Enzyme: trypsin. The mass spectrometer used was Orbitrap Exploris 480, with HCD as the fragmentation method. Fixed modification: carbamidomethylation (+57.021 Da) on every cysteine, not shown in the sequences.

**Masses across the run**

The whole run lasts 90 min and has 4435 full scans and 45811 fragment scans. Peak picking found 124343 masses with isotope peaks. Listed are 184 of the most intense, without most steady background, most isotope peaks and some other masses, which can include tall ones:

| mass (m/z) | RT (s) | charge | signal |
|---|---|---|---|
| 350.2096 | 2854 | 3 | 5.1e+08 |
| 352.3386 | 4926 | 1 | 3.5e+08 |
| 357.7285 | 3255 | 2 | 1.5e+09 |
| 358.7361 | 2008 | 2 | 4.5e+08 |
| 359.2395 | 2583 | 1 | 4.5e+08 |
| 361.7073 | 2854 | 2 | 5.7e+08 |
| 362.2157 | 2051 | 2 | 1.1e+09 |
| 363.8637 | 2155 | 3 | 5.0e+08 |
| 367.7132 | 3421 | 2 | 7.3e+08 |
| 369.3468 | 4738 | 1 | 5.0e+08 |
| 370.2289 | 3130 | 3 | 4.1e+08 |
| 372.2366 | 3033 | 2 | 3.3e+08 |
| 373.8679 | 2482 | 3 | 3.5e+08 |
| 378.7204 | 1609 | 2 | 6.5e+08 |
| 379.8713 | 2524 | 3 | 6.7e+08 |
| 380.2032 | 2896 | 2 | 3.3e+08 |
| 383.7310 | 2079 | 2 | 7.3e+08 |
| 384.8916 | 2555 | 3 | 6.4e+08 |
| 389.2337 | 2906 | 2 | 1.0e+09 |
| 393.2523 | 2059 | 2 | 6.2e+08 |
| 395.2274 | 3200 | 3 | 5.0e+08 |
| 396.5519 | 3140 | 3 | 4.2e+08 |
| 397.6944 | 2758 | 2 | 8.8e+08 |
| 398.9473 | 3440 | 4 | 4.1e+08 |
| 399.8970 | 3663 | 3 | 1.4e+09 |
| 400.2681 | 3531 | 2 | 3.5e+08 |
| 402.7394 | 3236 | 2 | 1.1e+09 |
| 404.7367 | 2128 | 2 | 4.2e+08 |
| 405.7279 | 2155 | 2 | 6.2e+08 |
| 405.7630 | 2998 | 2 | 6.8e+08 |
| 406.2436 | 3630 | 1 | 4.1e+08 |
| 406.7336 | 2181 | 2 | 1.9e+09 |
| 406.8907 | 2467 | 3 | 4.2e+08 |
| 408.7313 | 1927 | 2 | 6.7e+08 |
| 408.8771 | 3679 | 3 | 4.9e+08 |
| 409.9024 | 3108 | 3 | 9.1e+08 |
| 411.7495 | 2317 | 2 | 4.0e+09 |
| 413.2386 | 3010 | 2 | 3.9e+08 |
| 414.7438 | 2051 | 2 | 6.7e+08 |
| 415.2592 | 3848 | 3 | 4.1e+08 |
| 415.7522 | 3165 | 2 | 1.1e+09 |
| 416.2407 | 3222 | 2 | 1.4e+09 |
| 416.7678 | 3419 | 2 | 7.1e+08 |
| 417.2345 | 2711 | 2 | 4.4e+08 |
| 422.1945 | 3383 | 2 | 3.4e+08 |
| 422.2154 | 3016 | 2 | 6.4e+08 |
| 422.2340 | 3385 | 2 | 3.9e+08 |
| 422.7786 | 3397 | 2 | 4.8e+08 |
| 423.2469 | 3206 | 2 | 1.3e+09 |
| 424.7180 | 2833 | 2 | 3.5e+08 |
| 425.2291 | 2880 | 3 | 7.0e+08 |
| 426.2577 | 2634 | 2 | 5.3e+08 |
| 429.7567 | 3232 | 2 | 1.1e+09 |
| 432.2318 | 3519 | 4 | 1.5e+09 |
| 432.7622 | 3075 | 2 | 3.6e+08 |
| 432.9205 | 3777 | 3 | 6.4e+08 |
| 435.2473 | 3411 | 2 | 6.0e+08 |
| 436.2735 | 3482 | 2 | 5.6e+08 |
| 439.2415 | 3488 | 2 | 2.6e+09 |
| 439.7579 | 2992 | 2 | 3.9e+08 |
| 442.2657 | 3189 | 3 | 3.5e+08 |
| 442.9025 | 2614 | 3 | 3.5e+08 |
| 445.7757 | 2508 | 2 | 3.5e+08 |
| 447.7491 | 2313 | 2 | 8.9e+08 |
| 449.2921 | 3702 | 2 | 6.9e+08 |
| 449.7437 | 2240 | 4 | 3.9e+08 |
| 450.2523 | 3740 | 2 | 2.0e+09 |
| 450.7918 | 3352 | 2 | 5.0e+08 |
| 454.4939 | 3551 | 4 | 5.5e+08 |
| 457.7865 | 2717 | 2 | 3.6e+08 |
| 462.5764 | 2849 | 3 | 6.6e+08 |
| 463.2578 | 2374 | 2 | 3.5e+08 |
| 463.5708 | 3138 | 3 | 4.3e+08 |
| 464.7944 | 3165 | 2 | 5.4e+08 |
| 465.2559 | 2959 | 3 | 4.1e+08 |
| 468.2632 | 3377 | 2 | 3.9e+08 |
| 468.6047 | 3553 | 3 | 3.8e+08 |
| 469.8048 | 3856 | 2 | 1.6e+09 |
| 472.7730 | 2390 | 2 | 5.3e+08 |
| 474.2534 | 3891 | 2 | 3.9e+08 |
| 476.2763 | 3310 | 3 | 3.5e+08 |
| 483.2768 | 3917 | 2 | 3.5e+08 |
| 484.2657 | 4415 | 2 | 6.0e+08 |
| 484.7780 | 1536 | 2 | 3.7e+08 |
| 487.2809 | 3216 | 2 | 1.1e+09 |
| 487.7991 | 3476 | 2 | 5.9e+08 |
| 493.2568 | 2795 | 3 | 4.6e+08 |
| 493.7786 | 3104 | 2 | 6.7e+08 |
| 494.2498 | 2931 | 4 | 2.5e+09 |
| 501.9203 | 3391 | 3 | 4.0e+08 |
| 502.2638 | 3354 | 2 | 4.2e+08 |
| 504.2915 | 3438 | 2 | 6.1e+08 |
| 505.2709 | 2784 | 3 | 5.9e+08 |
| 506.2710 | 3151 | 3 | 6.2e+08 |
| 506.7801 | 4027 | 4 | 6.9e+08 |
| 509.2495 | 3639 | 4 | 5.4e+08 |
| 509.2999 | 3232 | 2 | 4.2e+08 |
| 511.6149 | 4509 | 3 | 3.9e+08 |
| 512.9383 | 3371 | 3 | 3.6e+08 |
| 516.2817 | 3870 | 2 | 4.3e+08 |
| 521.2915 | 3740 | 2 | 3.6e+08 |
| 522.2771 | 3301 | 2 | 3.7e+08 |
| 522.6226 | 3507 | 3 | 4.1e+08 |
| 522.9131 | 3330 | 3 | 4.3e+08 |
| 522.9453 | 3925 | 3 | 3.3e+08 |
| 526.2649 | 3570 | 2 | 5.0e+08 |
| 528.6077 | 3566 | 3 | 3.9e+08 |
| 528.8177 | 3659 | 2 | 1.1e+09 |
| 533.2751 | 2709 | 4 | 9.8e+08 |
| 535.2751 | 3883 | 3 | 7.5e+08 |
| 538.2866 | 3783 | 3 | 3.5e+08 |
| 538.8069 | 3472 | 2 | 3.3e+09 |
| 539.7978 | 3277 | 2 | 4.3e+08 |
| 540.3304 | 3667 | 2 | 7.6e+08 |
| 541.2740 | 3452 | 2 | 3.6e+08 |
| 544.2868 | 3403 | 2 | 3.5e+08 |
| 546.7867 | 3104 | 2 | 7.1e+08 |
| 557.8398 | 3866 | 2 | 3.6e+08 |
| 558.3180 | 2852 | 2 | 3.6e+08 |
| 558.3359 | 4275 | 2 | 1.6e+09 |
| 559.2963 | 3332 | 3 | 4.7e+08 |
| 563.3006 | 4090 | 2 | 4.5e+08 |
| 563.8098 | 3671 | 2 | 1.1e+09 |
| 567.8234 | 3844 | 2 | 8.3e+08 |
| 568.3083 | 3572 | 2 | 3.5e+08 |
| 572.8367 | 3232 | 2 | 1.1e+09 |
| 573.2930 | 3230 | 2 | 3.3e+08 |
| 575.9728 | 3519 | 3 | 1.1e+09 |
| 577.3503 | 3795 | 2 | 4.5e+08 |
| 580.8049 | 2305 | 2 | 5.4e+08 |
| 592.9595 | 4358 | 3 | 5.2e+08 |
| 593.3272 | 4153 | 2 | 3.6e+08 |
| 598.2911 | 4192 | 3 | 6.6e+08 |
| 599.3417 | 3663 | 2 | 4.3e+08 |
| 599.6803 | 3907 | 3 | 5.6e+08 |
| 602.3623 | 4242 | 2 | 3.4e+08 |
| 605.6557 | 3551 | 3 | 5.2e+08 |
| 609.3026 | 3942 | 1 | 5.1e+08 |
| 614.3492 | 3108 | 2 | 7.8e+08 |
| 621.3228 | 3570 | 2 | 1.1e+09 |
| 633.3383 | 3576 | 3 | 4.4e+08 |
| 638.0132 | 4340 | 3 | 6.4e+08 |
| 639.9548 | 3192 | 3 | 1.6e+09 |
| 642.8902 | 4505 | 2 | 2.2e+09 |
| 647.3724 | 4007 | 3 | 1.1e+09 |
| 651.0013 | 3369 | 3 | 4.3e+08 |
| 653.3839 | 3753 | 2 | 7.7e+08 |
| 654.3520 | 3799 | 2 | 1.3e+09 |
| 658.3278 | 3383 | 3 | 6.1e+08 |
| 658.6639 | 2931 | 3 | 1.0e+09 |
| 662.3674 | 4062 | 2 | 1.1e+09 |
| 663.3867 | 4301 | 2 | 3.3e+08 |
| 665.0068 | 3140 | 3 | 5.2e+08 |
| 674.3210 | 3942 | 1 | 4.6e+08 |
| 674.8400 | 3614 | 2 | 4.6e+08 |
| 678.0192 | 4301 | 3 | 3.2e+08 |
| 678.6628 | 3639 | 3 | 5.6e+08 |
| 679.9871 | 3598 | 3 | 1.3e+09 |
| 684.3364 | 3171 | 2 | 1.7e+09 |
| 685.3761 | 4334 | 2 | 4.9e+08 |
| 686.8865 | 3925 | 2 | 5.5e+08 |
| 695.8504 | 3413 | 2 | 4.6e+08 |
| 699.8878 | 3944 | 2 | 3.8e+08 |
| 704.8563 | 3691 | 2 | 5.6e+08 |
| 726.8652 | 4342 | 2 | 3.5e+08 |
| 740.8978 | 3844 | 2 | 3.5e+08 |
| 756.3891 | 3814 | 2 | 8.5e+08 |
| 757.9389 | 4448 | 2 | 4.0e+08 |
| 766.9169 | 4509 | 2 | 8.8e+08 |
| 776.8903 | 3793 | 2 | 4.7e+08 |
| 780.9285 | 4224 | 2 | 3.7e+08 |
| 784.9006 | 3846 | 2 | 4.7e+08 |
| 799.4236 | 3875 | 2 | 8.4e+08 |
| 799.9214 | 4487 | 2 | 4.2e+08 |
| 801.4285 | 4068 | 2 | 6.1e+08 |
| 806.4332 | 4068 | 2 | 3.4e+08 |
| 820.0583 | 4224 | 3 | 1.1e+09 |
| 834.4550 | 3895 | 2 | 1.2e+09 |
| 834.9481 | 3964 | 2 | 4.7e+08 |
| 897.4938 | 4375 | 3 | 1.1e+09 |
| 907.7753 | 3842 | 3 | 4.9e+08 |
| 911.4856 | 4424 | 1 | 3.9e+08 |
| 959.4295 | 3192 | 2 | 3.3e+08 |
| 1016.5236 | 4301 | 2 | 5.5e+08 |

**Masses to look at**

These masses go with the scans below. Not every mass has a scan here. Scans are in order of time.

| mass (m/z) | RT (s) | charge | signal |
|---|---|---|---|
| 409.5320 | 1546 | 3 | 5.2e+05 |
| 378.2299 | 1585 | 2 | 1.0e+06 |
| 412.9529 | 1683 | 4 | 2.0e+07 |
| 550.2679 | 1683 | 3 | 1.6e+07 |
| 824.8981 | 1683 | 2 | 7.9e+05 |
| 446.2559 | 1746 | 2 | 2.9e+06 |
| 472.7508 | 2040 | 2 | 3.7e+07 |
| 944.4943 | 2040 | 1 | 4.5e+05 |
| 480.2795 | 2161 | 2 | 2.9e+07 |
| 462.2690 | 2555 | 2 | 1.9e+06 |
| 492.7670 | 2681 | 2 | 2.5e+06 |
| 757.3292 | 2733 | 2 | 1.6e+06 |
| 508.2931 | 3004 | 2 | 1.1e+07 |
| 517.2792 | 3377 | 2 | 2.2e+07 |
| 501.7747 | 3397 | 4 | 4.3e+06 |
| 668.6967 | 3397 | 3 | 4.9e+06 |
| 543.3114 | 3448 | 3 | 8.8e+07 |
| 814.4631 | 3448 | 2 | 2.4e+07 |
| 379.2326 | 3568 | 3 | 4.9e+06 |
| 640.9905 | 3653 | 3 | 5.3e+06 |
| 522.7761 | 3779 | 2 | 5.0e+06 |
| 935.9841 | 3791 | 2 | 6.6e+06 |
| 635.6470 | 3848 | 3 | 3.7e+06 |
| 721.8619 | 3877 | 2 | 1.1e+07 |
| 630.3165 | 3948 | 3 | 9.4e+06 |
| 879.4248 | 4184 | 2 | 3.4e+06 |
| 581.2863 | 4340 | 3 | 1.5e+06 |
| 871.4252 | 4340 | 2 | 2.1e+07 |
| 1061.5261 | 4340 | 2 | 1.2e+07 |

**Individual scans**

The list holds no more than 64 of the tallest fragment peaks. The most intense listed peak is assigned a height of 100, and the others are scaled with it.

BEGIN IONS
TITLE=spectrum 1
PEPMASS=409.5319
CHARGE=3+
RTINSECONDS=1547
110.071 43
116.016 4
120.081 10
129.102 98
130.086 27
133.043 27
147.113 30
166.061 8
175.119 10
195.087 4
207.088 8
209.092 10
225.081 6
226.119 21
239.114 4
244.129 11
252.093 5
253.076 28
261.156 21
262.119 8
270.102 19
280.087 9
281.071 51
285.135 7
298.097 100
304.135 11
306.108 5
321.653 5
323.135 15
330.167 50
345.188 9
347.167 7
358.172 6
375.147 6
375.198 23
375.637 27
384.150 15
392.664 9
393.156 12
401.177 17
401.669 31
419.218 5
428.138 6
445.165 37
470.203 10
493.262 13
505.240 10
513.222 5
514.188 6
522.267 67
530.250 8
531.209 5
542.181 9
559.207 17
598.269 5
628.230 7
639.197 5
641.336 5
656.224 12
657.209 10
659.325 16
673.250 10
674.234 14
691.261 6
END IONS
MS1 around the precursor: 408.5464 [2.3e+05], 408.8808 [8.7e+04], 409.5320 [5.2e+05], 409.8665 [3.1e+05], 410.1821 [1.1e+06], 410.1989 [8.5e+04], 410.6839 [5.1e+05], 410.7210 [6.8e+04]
Ions assigned:
y1 +R: 175.119
y3 +GD: 347.167
y5 +NH: 598.269
b4: 530.250
b4-NH3: 513.222
immonium H: 110.071
Call: RMNQVNHGDR, probability 0.70

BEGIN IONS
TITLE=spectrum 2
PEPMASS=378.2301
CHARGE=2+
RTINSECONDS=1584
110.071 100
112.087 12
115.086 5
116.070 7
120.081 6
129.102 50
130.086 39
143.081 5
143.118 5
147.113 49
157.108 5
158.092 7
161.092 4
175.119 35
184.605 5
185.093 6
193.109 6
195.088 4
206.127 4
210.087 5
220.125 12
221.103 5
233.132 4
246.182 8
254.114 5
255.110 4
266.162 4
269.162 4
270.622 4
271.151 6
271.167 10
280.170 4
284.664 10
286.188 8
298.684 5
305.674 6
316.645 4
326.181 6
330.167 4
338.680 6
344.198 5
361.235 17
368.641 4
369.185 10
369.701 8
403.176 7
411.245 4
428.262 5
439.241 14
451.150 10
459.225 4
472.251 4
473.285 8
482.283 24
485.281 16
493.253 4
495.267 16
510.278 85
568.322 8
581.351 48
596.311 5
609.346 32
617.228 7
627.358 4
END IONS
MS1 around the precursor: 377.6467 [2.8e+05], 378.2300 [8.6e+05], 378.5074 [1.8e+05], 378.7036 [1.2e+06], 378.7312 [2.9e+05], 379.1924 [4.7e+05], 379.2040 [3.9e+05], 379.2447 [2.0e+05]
Ions assigned:
y1 +K: 147.113
y2 +V: 246.182
b2 +RN: 271.151
b4 +PA: 439.241
b4 2+: 220.125
b5 +A: 510.278
b6 +V: 609.346
y1-H2O: 129.102
y1-NH3: 130.086
b5-NH3: 493.253
a4: 411.245
a5: 482.283
a6: 581.351
immonium R-NH3: 112.087
Call: RNPAAVK, probability 0.85

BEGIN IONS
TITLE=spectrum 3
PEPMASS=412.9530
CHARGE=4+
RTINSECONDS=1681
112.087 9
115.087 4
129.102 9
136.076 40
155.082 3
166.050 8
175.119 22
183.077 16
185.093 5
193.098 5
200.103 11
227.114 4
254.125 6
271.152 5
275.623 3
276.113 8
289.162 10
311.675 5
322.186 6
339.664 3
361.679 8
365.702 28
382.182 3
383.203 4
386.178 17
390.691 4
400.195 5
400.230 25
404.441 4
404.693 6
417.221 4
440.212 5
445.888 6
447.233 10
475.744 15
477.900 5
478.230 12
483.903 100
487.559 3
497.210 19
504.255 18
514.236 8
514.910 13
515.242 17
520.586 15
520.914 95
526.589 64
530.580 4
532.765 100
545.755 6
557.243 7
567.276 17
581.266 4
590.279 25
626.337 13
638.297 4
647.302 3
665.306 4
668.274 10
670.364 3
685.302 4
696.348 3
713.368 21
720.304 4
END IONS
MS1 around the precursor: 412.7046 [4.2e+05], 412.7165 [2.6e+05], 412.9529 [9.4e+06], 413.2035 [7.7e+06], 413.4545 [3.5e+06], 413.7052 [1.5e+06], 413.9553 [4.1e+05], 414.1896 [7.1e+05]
Ions assigned:
y1 +R: 175.119
y3 +PQ: 400.230
y5 2+ +SR: 322.186
y6 2+ +S: 365.702
y7 2+ +Y: 447.233
y8 2+ +G: 475.744
y9 2+ +G: 504.255
y10 2+ +G: 532.765
y11 2+ +N[Deamidated]: 590.279
y12 3+ +R: 445.888
y13 3+ +N: 483.903
y14 3+ +Q: 526.589
b2 +AQ: 200.103
y3-NH3: 383.203
y5-NH3: 626.337
y6-NH3: 713.368
b2-NH3: 183.077
b4-NH3 2+: 227.114
b13-NH3 2+: 665.306
internal NR: 271.152
internal NRN[Deamidated]: 386.178
internal QNRN[Deamidated]: 514.236
immonium R-NH3: 112.087
immonium Y: 136.076
Call: AQNRN[Deamidated]GGGYSSRPQR, probability 0.98

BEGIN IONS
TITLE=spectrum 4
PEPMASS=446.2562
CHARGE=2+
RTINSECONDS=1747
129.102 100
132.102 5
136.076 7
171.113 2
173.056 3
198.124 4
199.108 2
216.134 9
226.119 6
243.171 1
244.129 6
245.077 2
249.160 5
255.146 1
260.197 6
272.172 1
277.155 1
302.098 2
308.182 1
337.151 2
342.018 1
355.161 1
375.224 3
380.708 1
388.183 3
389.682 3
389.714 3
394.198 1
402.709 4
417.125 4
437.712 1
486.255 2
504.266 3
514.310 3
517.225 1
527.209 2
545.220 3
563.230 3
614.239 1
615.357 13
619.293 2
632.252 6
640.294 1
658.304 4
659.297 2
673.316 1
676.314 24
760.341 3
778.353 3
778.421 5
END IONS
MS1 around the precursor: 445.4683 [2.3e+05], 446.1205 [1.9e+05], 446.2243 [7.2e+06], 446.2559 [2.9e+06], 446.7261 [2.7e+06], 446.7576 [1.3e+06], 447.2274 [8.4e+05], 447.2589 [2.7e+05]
Ions assigned:
y2 +PR: 272.172
y4 +NK: 514.310
y5 +T: 615.357
y5 2+: 308.182
y6 +Y: 778.421
y6 2+: 389.714
b2 +IY: 277.155
y2-NH3: 255.146
y6-H2O 2+: 380.708
a2: 249.160
immonium Y: 136.076
Call: IYTNKPR, probability 0.90

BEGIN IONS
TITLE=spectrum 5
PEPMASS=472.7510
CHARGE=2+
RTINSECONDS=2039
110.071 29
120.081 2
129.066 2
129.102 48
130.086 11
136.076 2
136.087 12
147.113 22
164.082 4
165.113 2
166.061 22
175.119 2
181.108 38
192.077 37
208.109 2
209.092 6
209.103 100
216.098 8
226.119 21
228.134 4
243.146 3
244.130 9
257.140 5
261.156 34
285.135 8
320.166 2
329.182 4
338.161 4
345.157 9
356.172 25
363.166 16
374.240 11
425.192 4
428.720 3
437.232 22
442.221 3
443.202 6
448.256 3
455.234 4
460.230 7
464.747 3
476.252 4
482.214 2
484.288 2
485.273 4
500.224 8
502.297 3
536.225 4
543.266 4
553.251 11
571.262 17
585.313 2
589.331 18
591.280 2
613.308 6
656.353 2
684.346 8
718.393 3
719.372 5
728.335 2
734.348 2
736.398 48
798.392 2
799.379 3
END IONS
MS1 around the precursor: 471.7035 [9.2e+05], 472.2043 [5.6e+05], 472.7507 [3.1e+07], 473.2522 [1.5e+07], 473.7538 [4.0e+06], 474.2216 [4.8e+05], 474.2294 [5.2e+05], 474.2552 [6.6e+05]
Ions assigned:
y1 +K: 147.113
y2 +N: 261.156
y3 +I: 374.240
y4 +Q: 502.297
y5 +S: 589.331
y6 +F: 736.398
y7 2+ +H: 437.232
b2 +AH: 209.103
b3 +F: 356.172
b4 +S: 443.202
b5 +Q: 571.262
b6 +I: 684.346
b7 +N: 798.392
y1-H2O: 129.102
y1-NH3: 130.086
y2-H2O: 243.146
y2-NH3: 244.130
y4-H2O: 484.288
y4-NH3: 485.273
y6-H2O: 718.393
y6-NH3: 719.372
y7-NH3 2+: 428.720
b3-H2O: 338.161
b4-H2O: 425.192
b5-H2O: 553.251
a2: 181.108
a5: 543.266
a6: 656.353
internal SQ: 216.098
internal IN: 228.134
internal HF-CO: 257.140
internal HF: 285.135
internal SQI: 329.182
internal FSQ-H2O: 345.157
internal FSQ: 363.166
internal FSQI: 476.252
internal HFSQ: 500.224
immonium H: 110.071
immonium F: 120.081
Call: AHFSQINK, probability 0.99

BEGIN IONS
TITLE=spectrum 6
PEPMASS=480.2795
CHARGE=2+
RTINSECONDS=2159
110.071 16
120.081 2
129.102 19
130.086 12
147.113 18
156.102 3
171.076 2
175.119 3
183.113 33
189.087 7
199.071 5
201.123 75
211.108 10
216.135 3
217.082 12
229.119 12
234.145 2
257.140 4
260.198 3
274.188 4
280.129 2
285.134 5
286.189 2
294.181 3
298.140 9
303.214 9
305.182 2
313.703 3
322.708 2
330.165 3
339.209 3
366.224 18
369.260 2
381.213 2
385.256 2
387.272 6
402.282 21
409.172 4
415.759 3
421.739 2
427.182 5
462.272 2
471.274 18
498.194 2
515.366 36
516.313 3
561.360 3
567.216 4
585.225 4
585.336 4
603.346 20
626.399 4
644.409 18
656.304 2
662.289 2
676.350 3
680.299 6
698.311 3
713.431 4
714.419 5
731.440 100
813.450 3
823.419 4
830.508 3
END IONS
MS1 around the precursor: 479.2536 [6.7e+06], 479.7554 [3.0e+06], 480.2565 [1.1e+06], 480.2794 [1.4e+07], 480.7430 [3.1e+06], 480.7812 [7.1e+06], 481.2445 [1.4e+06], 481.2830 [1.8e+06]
Ions assigned:
y1 +K: 147.113
y2 +R: 303.214
y3 +V: 402.282
y4 +I: 515.366
y5 +E: 644.409
y5 2+: 322.708
y6 +S: 731.440
y6 2+: 366.224
y7 +V: 830.508
y7 2+: 415.759
b2 +EV: 229.119
b7: 813.450
y1-H2O: 129.102
y1-NH3: 130.086
y2-NH3: 286.189
y3-NH3: 385.256
y5-H2O: 626.399
y5-H2O 2+: 313.703
y6-H2O: 713.431
y6-NH3: 714.419
b2-H2O: 211.108
b3-H2O: 298.140
b4-H2O: 427.182
a2: 201.123
parent-H2O 2+: 471.274
internal SE-CO: 189.087
internal SE-H2O: 199.071
internal SE: 217.082
internal SEI: 330.165
internal IVR: 369.260
Call: EVSEIVRK, probability 0.99

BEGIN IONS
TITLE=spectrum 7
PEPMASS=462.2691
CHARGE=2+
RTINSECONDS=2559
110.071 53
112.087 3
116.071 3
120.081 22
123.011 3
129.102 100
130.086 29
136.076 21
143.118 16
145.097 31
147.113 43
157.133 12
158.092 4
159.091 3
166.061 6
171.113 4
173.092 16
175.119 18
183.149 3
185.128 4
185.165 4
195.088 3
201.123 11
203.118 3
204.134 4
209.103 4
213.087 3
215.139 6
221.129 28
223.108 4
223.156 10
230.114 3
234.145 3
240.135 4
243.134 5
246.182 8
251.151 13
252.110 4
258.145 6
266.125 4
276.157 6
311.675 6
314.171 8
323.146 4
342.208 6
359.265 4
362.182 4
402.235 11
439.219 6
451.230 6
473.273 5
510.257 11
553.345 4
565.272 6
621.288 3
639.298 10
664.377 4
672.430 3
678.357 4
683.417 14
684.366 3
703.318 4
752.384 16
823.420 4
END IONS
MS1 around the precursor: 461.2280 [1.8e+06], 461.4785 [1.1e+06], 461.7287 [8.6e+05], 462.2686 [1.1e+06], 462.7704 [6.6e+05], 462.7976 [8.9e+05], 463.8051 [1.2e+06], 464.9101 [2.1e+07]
Ions assigned:
y1 +K: 147.113
y2 +V: 246.182
y3 +L: 359.265
y6 +AIE: 672.430
b3 +GGH: 252.110
b4 +A: 323.146
b6 +IE: 565.272
b7 +L: 678.357
y1-H2O: 129.102
y1-NH3: 130.086
internal GHA: 266.125
internal AIE: 314.171
internal HAIE: 451.230
immonium H: 110.071
Call: GGHAIELVK, probability 0.99
Looks chimeric with: TALEAYEK/2 at m/z 462.74, with b2 173.092, y2 276.157, y3 439.219, y4 510.257, y5 639.298, y6 752.384, y7 823.420

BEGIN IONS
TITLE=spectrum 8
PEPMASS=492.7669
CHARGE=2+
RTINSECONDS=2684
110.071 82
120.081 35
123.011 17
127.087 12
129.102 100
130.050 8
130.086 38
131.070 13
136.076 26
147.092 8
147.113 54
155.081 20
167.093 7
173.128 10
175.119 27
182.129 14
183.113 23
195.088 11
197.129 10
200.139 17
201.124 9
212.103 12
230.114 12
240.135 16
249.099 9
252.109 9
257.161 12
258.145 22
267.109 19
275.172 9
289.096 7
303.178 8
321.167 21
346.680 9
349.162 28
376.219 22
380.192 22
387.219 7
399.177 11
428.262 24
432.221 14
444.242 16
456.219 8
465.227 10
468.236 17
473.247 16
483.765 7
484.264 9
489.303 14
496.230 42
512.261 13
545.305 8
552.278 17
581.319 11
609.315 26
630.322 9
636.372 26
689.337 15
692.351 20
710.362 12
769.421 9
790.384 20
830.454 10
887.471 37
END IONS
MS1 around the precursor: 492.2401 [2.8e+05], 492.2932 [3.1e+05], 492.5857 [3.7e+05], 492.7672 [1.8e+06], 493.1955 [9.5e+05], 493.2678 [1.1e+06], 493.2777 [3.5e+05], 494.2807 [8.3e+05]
Ions assigned:
y1 +K: 147.113
y2 +Q: 275.172
y3 +T: 376.219
y4 +L: 489.303
y5 +F: 636.372
y6 2+ +H: 387.219
y7 +G: 830.454
y8 +G: 887.471
y8 2+: 444.242
b2 +PG: 155.081
b3 +G: 212.103
b4 +H: 349.162
b5 +F: 496.230
b6 +L: 609.315
b7 +T: 710.362
y1-H2O: 129.102
y1-NH3: 130.086
y2-H2O: 257.161
y2-NH3: 258.145
b7-H2O: 692.351
b7-H2O 2+: 346.680
a2: 127.087
a4: 321.167
a5: 468.236
a6: 581.319
parent-H2O 2+: 483.765
internal GH-CO: 167.093
internal GH: 195.088
internal TQ: 230.114
internal GGH: 252.109
internal GGHF: 399.177
immonium H: 110.071
immonium F: 120.081
Call: PGGHFLTQK, probability 0.99

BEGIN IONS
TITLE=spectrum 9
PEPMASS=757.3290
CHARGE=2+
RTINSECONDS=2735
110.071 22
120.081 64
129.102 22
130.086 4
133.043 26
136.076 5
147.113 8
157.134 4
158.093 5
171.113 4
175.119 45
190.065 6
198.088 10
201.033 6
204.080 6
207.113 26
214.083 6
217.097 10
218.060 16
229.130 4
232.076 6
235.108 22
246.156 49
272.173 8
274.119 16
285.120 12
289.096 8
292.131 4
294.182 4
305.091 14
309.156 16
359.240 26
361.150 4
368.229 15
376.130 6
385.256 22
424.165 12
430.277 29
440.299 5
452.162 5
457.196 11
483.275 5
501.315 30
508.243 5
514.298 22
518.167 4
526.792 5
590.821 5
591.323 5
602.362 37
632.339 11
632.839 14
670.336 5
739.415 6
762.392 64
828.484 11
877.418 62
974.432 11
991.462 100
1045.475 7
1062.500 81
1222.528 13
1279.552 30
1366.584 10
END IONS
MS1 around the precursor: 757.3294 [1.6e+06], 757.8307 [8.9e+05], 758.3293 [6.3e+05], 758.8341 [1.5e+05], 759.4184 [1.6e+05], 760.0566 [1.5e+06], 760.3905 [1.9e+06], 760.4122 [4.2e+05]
Ions assigned:
y1 +R: 175.119
y2 +A: 246.156
y3 +I: 359.240
y4 +A: 430.277
y5 +A: 501.315
y6 +T: 602.362
y7 +C: 762.392
y8 +D: 877.418
y9 +N: 991.462
y10 +A: 1062.500
y11 +C: 1222.528
y12 +G: 1279.552
y13 +S: 1366.584
b2 +FS: 235.108
b3 +G: 292.131
b4 +C: 452.162
y1-NH3: 158.093
y2-NH3: 229.130
y9-NH3: 974.432
y10-NH3: 1045.475
b2-H2O: 217.097
b3-H2O: 274.119
a2: 207.113
a4: 424.165
internal GC-CO: 190.065
internal CA-CO: 204.080
internal GC: 218.060
internal CA: 232.076
internal GCA: 289.096
internal SGC: 305.091
internal SGCA: 376.130
immonium F: 120.081
immonium C(cam): 133.043
Call: FSGCANDCTAAIAR, probability 0.99

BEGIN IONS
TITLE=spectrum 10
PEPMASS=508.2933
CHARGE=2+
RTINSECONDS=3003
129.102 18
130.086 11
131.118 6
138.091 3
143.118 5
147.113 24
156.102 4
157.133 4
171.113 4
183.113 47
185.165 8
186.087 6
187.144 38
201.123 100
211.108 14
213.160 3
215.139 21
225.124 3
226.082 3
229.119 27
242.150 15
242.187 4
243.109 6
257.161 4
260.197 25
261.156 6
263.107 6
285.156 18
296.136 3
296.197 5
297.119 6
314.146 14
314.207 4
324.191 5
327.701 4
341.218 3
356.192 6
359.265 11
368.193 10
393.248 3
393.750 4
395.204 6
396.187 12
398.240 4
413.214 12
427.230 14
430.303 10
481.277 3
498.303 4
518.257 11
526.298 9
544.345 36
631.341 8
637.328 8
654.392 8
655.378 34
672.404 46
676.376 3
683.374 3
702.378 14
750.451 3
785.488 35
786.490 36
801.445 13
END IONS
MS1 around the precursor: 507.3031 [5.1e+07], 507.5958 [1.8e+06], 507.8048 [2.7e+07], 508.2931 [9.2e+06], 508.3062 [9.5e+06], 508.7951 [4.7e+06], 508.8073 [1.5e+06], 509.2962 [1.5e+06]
Ions assigned:
y1 +K: 147.113
y2 +N: 261.156
y5 +GAE: 518.257
y6 +L: 631.341
y7 +A: 702.378
y8 +V: 801.445
b2 +TL: 215.139
b3 +V: 314.207
y1-H2O: 129.102
y1-NH3: 130.086
b3-H2O: 296.197
a2: 187.144
Call: TLVALGAENK, probability 0.99
Looks chimeric with: EVIQNAVLK/2 at m/z 507.30, with b2 229.119, y2 260.197, y3 359.265, y4 430.303, y5 544.345, y6 672.404, y7 785.488

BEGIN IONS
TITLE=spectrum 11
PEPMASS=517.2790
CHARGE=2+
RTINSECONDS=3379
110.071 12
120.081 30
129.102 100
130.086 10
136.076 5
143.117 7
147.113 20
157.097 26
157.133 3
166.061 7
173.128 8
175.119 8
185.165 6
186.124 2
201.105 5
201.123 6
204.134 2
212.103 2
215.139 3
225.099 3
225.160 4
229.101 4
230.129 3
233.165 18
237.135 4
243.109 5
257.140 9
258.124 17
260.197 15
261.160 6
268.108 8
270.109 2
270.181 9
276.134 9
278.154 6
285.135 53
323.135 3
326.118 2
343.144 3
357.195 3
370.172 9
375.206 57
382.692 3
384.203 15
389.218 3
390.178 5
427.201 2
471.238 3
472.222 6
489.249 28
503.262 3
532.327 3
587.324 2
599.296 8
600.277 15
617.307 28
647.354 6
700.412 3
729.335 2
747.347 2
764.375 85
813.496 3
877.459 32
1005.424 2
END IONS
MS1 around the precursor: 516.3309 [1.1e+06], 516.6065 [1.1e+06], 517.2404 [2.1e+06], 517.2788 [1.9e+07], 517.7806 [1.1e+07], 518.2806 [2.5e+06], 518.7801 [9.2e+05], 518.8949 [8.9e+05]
Ions assigned:
y1 +K: 147.113
y2 +M: 278.154
y3 +P: 375.206
y4 +N: 489.249
y5 +Q: 617.307
y6 +F: 764.375
y6 2+: 382.692
y7 +I: 877.459
b2 +GV: 157.097
b3 +I: 270.181
y1-NH3: 130.086
y3-H2O: 357.195
y4-H2O: 471.238
y4-NH3: 472.222
y5-NH3: 600.277
y6-NH3: 747.347
a2: 129.102
internal PM-CO: 201.105
internal NP: 212.103
internal PM: 229.101
internal IF-CO: 233.165
internal QN: 243.109
internal IF: 261.160
internal FQ: 276.134
internal NPM: 343.144
internal IFQ: 389.218
internal FQN: 390.178
internal IFQN: 503.262
immonium F: 120.081
Call: GVIFQNPMK, probability 0.99

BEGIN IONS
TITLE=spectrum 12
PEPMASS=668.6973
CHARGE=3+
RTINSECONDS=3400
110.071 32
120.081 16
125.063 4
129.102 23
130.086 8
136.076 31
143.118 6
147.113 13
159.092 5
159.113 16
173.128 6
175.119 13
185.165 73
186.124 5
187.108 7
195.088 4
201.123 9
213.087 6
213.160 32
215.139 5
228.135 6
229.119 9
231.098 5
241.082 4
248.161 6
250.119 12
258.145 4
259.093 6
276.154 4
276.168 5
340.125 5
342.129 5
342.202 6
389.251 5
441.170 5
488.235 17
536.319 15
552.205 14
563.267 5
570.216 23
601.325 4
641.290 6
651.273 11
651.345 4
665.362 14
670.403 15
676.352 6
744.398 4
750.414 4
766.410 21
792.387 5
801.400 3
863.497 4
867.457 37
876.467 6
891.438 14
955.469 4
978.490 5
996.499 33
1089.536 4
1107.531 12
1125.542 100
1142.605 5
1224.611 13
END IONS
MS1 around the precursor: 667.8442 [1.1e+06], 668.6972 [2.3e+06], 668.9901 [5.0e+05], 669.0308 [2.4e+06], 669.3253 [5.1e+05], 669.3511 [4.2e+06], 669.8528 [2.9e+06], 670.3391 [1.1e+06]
Ions assigned:
y1 +K: 147.113
y2 +T: 248.161
y5 +GEE: 563.267
y6 +I: 676.352
y8 +TV: 876.467
b2 +SV: 187.108
b6: 651.345
b7 +V: 750.414
b8 +L: 863.497
y1-H2O: 129.102
y1-NH3: 130.086
y4-H2O: 488.235
a2: 159.113
immonium H: 110.071
Call: SVLDHVVLHQTVIGEETK, probability 0.98

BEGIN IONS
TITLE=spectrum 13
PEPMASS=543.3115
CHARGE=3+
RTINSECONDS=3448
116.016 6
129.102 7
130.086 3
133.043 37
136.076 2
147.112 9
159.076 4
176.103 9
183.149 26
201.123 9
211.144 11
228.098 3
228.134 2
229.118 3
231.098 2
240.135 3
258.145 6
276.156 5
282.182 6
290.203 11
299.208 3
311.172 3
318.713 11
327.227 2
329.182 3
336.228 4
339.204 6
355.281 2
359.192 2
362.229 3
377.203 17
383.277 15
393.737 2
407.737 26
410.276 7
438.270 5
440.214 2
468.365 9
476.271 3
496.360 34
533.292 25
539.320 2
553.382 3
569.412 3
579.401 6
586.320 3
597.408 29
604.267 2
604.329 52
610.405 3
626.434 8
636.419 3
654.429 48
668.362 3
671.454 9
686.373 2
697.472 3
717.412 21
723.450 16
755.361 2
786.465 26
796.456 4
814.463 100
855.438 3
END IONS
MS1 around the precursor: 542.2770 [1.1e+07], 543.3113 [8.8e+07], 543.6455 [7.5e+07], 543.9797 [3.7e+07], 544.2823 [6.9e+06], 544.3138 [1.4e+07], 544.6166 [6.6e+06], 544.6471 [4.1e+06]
Ions assigned:
y1 +K: 147.112
y2 +E: 276.156
y3 +T: 377.203
y4 +V: 476.271
y5 +G: 533.292
y6 +A: 604.329
y7 +L: 717.412
b3 +RIL: 383.277
b4 +I: 496.360
b5 +T: 597.408
b5 2+: 299.208
b6 +G: 654.429
b7 +C: 814.463
b7 2+: 407.737
y1-H2O: 129.102
y1-NH3: 130.086
y2-H2O: 258.145
y3-H2O: 359.192
y6-H2O: 586.320
b5-H2O: 579.401
b5-H2O 2+: 290.203
b6-H2O: 636.419
b6-H2O 2+: 318.713
b7-H2O: 796.456
b10-H2O 2+: 539.320
a3: 355.281
a4: 468.365
a5: 569.412
a6: 626.434
a7: 786.465
internal TG: 159.076
internal PL-CO: 183.149
internal VT: 201.123
internal PL: 211.144
internal AGV: 228.134
internal TE: 231.098
internal PLA: 282.182
internal AGVT: 329.182
internal PLAG: 339.204
internal PLAGV: 438.270
immonium C(cam): 133.043
Call: RILITGCPLAGVTEK, probability 0.99

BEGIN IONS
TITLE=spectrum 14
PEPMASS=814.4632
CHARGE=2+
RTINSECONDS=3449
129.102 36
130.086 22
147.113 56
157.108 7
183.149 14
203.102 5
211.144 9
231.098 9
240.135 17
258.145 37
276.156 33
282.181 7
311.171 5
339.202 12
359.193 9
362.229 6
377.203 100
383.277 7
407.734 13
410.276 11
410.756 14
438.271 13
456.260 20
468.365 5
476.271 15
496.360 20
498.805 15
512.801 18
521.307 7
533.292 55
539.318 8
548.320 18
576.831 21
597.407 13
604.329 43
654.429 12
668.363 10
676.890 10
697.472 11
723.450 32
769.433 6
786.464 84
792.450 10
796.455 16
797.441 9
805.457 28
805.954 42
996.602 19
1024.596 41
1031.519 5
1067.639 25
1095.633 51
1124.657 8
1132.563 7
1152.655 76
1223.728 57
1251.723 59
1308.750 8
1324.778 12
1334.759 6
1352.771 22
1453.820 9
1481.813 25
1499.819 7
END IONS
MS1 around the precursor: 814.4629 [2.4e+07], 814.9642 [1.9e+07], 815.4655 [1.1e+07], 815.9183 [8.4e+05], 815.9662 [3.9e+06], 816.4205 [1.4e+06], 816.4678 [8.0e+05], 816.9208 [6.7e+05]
Same neutral mass as scan 13, in a different charge state and at about the same time. Recurring here: that scan's b6, b7 2+, y1, y2, y3, y4, y5 and y6.
Ions assigned:
y1 +K: 147.113
y2 +E: 276.156
y3 +T: 377.203
y4 +V: 476.271
y5 +G: 533.292
y6 +A: 604.329
y10: 1031.519
y11 +T: 1132.563
b3 +RIL: 383.277
b4 +I: 496.360
b5 +T: 597.407
b6 +G: 654.429
b7 2+ +C: 407.734
b8 2+ +P: 456.260
b9 +L: 1024.596
b9 2+: 512.801
b10 +A: 1095.633
b10 2+: 548.320
b11 +G: 1152.655
b11 2+: 576.831
b12 +V: 1251.723
b13 +T: 1352.771
b13 2+: 676.890
b14 +E: 1481.813
y1-H2O: 129.102
y1-NH3: 130.086
y2-H2O: 258.145
y3-H2O: 359.193
b7-H2O: 796.455
b7-NH3: 797.441
b10-H2O 2+: 539.318
b13-H2O: 1334.759
a4: 468.365
a9: 996.602
a10: 1067.639
a11: 1124.657
a12: 1223.728
a13: 1324.778
a14: 1453.820
parent-H2O 2+: 805.457
parent-NH3 2+: 805.954
internal PL-CO: 183.149
internal TE-CO: 203.102
internal PL: 211.144
internal TE: 231.098
internal PLA: 282.181
internal PLAG: 339.202
internal PLAGV: 438.271
Call: RILITGCPLAGVTEK, probability 0.99

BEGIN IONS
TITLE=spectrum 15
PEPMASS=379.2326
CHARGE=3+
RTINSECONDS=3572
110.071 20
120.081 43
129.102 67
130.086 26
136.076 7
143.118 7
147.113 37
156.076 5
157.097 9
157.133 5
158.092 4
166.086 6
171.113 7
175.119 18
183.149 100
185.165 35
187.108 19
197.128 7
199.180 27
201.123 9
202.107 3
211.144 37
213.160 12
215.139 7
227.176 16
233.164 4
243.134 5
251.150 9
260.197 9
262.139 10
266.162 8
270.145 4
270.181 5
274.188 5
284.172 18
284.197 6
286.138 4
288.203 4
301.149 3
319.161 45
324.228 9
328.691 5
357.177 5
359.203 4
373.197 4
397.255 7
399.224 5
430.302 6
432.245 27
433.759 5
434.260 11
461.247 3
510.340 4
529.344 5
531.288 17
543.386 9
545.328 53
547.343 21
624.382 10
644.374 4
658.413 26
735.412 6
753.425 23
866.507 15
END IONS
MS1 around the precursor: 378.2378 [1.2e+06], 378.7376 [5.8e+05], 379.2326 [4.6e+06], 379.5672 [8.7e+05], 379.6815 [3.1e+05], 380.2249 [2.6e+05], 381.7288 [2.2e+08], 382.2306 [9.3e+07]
Ions assigned:
y1 +K: 147.113
y2 +H: 284.172
y3 +L: 397.255
y4 +L: 510.340
y5 +N: 624.382
y6 +E: 753.425
y7 +I: 866.507
y7 2+: 433.759
b2 +IG: 171.113
b3 +V: 270.181
y1-H2O: 129.102
y1-NH3: 130.086
y2-H2O: 266.162
y6-H2O: 735.412
a2: 143.118
immonium H: 110.071
Call: IGVIENLLHK, probability 0.99

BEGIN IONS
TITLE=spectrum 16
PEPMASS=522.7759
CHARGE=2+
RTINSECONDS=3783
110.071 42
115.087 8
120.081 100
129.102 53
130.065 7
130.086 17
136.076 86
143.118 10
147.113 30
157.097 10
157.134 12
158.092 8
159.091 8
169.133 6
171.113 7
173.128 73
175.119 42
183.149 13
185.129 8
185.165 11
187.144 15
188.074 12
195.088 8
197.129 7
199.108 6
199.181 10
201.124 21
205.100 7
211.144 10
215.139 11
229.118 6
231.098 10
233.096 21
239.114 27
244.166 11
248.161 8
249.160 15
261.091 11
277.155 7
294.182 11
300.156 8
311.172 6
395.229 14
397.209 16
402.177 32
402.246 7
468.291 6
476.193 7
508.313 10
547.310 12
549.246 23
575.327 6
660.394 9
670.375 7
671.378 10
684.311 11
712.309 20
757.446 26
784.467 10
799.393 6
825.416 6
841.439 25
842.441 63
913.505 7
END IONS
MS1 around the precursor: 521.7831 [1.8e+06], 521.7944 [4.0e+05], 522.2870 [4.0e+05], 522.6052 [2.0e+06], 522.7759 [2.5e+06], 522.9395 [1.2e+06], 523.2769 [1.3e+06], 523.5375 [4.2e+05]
Ions assigned:
y1 +K: 147.113
y2 +F: 294.182
y3 +T: 395.229
y4 +I: 508.313
y6 +YI: 784.467
y7 +E: 913.505
b2 +ME: 261.091
y1-H2O: 129.102
y1-NH3: 130.086
y2-NH3: 277.155
a2: 233.096
immonium F: 120.081
immonium Y: 136.076
Call: MEYIITFK, probability 0.99
Looks chimeric with: THYFYPPLADLTK/3 at m/z 522.61, with b2 239.114, y2 248.161, b3 402.177, y5 547.310, b4 549.246, y6 660.394, b5 712.309, y7 757.446

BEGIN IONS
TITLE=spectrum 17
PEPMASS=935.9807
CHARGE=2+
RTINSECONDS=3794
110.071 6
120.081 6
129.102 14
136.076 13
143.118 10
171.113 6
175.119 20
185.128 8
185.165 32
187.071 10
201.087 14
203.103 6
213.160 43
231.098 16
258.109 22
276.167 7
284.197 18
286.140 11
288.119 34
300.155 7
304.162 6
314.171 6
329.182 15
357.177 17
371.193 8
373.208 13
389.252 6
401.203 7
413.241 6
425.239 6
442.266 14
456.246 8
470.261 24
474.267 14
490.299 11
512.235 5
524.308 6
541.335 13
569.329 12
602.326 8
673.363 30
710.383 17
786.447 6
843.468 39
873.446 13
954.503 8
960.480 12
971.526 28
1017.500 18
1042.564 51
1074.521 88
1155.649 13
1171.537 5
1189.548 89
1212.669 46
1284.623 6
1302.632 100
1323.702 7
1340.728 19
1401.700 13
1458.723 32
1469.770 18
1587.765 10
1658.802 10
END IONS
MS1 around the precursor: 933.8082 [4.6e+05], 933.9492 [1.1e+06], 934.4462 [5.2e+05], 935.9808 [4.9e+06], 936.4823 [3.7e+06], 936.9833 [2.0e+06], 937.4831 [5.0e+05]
Ions assigned:
y1 +R: 175.119
y2 +T: 276.167
y3 +L: 389.252
y4 +T: 490.299
y6 +GY: 710.383
y7 +Y: 873.446
y8 +S: 960.480
y9 +G: 1017.500
y10 +G: 1074.521
y11 +D: 1189.548
y12 +L: 1302.632
y13 +V: 1401.700
y14 +G: 1458.723
y15 +E: 1587.765
y16 +A: 1658.802
b2 +VL: 213.160
b3 +A: 284.197
b4 +E: 413.241
b5 +G: 470.261
b6 +V: 569.329
y11-H2O: 1171.537
y12-H2O: 1284.623
a2: 185.165
a5: 442.266
a6: 541.335
internal LA: 185.128
internal EG: 187.071
internal AE: 201.087
internal AEG: 258.109
internal EGV: 286.140
internal LAE: 314.171
internal AEGV: 357.177
internal LAEG: 371.193
immonium Y: 136.076
Call: VLAEGVLDGGSYGYTLTR, probability 0.99
Looks chimeric with: TEGIEQGLAQGIAQGIER/2 at m/z 935.49, with b2 231.098, b3 288.119, y2 304.162, b4 401.203, y4 474.267, y5 602.326, y6 673.363, y7 786.447, y8 843.468, y9 971.526, y10 1042.564, y11 1155.649, y12 1212.669, y13 1340.728, y14 1469.770

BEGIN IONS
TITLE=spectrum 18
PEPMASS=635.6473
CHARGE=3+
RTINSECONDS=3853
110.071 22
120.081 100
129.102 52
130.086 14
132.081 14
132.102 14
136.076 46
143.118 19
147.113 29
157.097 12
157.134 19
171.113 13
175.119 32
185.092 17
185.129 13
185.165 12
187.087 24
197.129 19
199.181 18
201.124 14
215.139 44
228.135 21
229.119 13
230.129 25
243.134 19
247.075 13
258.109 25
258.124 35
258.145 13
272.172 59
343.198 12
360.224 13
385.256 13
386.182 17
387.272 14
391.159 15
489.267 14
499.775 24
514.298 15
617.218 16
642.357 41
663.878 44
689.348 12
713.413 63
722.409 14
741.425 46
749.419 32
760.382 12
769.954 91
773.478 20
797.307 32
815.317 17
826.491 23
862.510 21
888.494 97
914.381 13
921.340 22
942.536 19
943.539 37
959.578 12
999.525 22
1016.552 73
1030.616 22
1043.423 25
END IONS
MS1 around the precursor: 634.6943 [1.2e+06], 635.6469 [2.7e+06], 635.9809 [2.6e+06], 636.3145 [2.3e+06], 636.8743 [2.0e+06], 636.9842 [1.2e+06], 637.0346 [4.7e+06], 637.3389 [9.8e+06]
Ions assigned:
y1 +K: 147.113
y3 +NV: 360.224
y4 +E: 489.267
y6 +IF: 749.419
y7 +L: 862.510
b6: 617.218
b8 +PT: 815.317
b9 +V: 914.381
b10 +E: 1043.423
y1-H2O: 129.102
y1-NH3: 130.086
y3-NH3: 343.198
b8-H2O: 797.307
internal FEN: 391.159
immonium H: 110.071
immonium F: 120.081
Call: MGM[Oxidation]HGSPTVELIFENVK, probability 0.70; M[Oxidation]GMHGSPTVELIFENVK, probability 0.25

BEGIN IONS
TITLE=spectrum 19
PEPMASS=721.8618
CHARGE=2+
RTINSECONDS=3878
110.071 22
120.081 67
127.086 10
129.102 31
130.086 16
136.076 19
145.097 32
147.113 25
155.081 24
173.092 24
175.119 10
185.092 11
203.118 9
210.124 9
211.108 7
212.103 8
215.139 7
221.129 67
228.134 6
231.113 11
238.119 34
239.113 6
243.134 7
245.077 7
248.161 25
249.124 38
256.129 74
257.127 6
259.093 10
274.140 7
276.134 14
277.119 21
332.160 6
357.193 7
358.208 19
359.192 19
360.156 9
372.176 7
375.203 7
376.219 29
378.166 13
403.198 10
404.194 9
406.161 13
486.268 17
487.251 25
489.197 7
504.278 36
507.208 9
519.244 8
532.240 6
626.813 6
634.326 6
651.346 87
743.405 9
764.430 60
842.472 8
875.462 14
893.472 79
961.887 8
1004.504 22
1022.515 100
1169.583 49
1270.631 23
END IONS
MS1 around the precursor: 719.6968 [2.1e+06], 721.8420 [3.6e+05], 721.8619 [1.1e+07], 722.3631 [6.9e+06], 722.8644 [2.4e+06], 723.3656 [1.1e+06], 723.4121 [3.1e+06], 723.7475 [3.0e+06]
Ions assigned:
y1 +K: 147.113
y2 +T: 248.161
y3 +Q: 376.219
y4 +Q: 504.278
y5 +F: 651.346
y6 +L: 764.430
y7 +E: 893.472
y8 +E: 1022.515
y9 +F: 1169.583
y10 +T: 1270.631
b2 +AT: 173.092
b3 +T: 274.140
y1-H2O: 129.102
y1-NH3: 130.086
y3-H2O: 358.208
y3-NH3: 359.192
y4-H2O: 486.268
y4-NH3: 487.251
y7-H2O: 875.462
y8-H2O: 1004.504
y10-H2O 2+: 626.813
b2-H2O: 155.081
b3-H2O: 256.129
b4-H2O: 403.198
b5-H2O: 532.240
a2: 145.097
internal EL-CO: 215.139
internal TF-CO: 221.129
internal TF-H2O: 231.113
internal EL: 243.134
internal TF: 249.124
internal QQ: 257.127
internal EE: 259.093
internal FQ: 276.134
internal FE: 277.119
internal TFE-H2O: 360.156
internal EEL: 372.176
internal TFE: 378.166
internal FQQ: 404.194
internal FEE: 406.161
internal TFEE: 507.208
internal FEEL: 519.244
immonium F: 120.081
Call: ATTFEELFQQTK, probability 0.99

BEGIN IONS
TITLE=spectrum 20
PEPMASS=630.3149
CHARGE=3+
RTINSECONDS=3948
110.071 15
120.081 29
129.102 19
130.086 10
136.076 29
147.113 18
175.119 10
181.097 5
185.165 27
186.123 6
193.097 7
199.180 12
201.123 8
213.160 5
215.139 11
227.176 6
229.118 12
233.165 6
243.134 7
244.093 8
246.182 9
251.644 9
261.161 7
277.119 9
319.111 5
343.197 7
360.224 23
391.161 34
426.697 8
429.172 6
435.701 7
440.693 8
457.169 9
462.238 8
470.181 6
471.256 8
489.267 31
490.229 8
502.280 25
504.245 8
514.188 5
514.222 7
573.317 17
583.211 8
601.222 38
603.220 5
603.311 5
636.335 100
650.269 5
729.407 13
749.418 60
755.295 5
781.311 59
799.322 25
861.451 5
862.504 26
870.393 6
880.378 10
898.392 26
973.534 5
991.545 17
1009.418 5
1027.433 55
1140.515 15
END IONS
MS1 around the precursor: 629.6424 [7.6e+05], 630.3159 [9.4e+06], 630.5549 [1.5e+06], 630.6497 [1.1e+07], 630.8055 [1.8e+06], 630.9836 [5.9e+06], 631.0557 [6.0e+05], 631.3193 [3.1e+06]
Ions assigned:
y1 +K: 147.113
y2 +V: 246.182
y3 +N: 360.224
y4 +E: 489.267
y5 +F: 636.335
y6 +I: 749.418
y7 +L: 862.504
y8 +E: 991.545
b4: 457.169
b5 +G: 514.188
b6 +S: 601.222
b8 +PT: 799.322
b9 +V: 898.392
b10 +E: 1027.433
b10 2+: 514.222
b11 +L: 1140.515
y1-H2O: 129.102
y1-NH3: 130.086
y3-NH3: 343.197
y4-H2O: 471.256
y8-H2O: 973.534
b6-H2O: 583.211
b8-H2O: 781.311
b8-H2O 2+: 391.161
b9-H2O: 880.378
b9-H2O 2+: 440.693
b10-H2O: 1009.418
a4: 429.172
a9: 870.393
internal LI-CO: 199.180
internal TV: 201.123
internal EL-CO: 215.139
internal LI: 227.176
internal VE: 229.118
internal IF-CO: 233.165
internal EL: 243.134
internal EN: 244.093
internal IF: 261.161
internal FE: 277.119
internal FENV: 490.229
internal IFEN: 504.245
immonium H: 110.071
immonium F: 120.081
Call: MGMHGSPTVELIFENVK, probability 0.99

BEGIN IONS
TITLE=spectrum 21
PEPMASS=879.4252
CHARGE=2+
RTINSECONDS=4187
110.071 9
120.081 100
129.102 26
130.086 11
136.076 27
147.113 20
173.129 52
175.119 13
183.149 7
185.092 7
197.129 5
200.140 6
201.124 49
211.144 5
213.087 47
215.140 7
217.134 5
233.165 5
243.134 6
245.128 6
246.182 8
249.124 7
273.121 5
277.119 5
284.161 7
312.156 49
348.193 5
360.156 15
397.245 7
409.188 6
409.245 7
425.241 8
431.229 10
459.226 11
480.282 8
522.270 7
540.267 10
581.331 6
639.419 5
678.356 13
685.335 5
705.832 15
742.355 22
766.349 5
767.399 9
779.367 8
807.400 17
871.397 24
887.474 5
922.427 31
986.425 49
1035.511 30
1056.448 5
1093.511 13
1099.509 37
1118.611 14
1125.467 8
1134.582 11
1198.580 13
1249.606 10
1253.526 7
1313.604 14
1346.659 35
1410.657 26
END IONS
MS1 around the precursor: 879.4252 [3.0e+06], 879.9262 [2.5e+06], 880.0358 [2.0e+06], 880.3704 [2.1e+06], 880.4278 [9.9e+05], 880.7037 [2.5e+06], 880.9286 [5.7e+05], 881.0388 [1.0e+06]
Ions assigned:
y1 +R: 175.119
y3 +M[Oxidation]S: 409.188
y4 +I: 522.270
y5 +Y: 685.335
y6 +G: 742.355
y7 +E: 871.397
y8 +D: 986.425
y9 +I: 1099.509
y10 +V: 1198.580
y11 +D: 1313.604
y12 +P: 1410.657
y12 2+: 705.832
y13 2+ +F: 779.367
b2 +SI: 201.124
b3 +F: 348.193
y6-CH4SO: 678.356
y7-CH4SO: 807.400
y8-CH4SO: 922.427
y9-CH4SO: 1035.511
y10-CH4SO: 1134.582
y11-CH4SO: 1249.606
y12-CH4SO: 1346.659
a2: 173.129
internal PD-CO: 185.092
internal PD: 213.087
internal FP-CO: 217.134
internal FP: 245.128
internal PDV: 312.156
internal FPD: 360.156
internal PDVI: 425.241
internal FPDV: 459.226
internal PDVID: 540.267
immonium F: 120.081
immonium Y: 136.076
Call: SIFPDVIDEGYIM[Oxidation]SR, probability 0.99

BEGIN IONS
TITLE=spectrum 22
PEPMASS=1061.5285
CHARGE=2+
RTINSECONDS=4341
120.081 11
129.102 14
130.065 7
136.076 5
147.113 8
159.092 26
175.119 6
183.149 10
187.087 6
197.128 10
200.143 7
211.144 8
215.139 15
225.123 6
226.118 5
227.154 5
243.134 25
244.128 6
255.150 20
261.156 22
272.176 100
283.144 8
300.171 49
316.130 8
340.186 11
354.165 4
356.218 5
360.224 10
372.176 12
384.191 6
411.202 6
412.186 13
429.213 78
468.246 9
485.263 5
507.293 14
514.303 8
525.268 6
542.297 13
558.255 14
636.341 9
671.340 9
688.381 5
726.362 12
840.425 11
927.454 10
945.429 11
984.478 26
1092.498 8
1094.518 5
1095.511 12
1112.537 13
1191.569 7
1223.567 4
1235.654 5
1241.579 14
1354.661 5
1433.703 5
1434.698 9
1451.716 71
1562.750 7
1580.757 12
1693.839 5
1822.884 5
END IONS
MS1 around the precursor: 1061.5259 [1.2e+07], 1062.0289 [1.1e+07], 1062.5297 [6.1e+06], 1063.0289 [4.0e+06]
Ions assigned:
y1 +K: 147.113
y2 +N: 261.156
y3 +V: 360.224
y4 +F: 507.293
y5 +E: 636.341
y7 +GF: 840.425
y8 +S: 927.454
y9 +G: 984.478
y10 +Q: 1112.537
y11 +E: 1241.579
y12 +L: 1354.661
y13 +P: 1451.716
y13 2+: 726.362
y14 +E: 1580.757
y15 +I: 1693.839
y16 +E: 1822.884
b2 +WI: 300.171
b3 +E: 429.213
b4 +I: 542.297
b5 +E: 671.340
y1-H2O: 129.102
y2-NH3: 244.128
y10-H2O: 1094.518
y10-NH3: 1095.511
y11-H2O: 1223.567
y13-H2O: 1433.703
y13-NH3: 1434.698
y14-H2O: 1562.750
b3-H2O: 411.202
a2: 272.176
a4: 514.303
internal PL-CO: 183.149
internal PL: 211.144
internal IE-CO: 215.139
internal IE-H2O: 225.123
internal IE: 243.134
internal IEP: 340.186
internal EIE-H2O: 354.165
internal IEI: 356.218
internal EIE: 372.176
internal PLEQ: 468.246
internal IEIE: 485.263
internal PLEQG: 525.268
immonium F: 120.081
immonium W: 159.092
Call: WIEIEPLEQGSGFEFVNK, probability 0.99

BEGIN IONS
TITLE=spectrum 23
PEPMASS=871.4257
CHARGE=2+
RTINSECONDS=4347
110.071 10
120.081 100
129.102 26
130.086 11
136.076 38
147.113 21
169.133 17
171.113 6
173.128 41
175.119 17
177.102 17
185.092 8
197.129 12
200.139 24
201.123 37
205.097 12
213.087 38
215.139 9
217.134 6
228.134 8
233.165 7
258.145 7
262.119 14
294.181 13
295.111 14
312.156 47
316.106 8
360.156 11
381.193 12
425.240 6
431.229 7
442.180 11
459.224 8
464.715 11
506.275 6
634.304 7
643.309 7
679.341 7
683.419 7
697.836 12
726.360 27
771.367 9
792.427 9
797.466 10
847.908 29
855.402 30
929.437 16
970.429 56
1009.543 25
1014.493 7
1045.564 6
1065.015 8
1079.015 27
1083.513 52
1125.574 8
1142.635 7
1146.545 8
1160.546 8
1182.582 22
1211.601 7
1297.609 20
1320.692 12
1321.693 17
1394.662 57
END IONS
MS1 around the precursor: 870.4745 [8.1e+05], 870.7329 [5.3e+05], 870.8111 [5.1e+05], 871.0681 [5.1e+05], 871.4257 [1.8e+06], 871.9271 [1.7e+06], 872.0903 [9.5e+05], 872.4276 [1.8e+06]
Relative to scan 21, this peptide measures about 16.00 Da lighter. The peaks in common include scan 21's b2 and y1. Moved by the same mass: that scan's y4 to 506.275, y6 to 726.360, y7 to 855.402, y8 to 970.429, y9 to 1083.513.
Ions assigned:
y1 +R: 175.119
y4 +IMS: 506.275
y6 +GY: 726.360
y7 +E: 855.402
y8 +D: 970.429
y9 +I: 1083.513
y10 +V: 1182.582
y11 +D: 1297.609
y12 +P: 1394.662
y12 2+: 697.836
y13 2+ +F: 771.367
b2 +SI: 201.123
a2: 173.128
internal PD-CO: 185.092
internal PD: 213.087
internal PDV: 312.156
internal FPD: 360.156
internal PDVI: 425.240
internal FPDV: 459.224
immonium F: 120.081
immonium Y: 136.076
Call: SIFPDVIDEGYIMSR, probability 0.99

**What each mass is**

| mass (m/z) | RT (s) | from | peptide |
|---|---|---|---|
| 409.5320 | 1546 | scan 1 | RMNQVNHGDR (uncertain) |
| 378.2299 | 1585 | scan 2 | RNPAAVK |
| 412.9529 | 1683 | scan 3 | AQNRN[Deamidated]GGGYSSRPQR |
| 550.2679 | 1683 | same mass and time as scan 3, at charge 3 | AQNRN[Deamidated]GGGYSSRPQR |
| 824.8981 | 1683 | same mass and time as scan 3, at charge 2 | AQNRN[Deamidated]GGGYSSRPQR |
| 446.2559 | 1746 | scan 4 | IYTNKPR |
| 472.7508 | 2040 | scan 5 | AHFSQINK |
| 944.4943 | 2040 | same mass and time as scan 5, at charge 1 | AHFSQINK |
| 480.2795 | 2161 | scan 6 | EVSEIVRK |
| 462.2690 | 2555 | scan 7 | GGHAIELVK |
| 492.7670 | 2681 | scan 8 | PGGHFLTQK |
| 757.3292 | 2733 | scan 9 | FSGCANDCTAAIAR |
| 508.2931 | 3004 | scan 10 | TLVALGAENK |
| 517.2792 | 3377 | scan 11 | GVIFQNPMK |
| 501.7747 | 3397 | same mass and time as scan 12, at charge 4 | SVLDHVVLHQTVIGEETK |
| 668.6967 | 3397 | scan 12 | SVLDHVVLHQTVIGEETK |
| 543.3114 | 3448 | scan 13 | RILITGCPLAGVTEK |
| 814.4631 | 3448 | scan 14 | RILITGCPLAGVTEK |
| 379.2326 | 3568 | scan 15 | IGVIENLLHK |
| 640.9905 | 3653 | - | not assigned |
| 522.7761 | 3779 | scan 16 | MEYIITFK |
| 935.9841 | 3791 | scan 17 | VLAEGVLDGGSYGYTLTR |
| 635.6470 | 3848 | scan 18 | MGM[Oxidation]HGSPTVELIFENVK (site uncertain) |
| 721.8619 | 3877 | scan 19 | ATTFEELFQQTK |
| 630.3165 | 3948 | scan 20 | MGMHGSPTVELIFENVK |
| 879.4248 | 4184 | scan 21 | SIFPDVIDEGYIM[Oxidation]SR |
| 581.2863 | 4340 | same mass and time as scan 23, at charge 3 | SIFPDVIDEGYIMSR |
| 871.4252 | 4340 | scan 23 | SIFPDVIDEGYIMSR |
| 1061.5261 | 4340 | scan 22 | WIEIEPLEQGSGFEFVNK |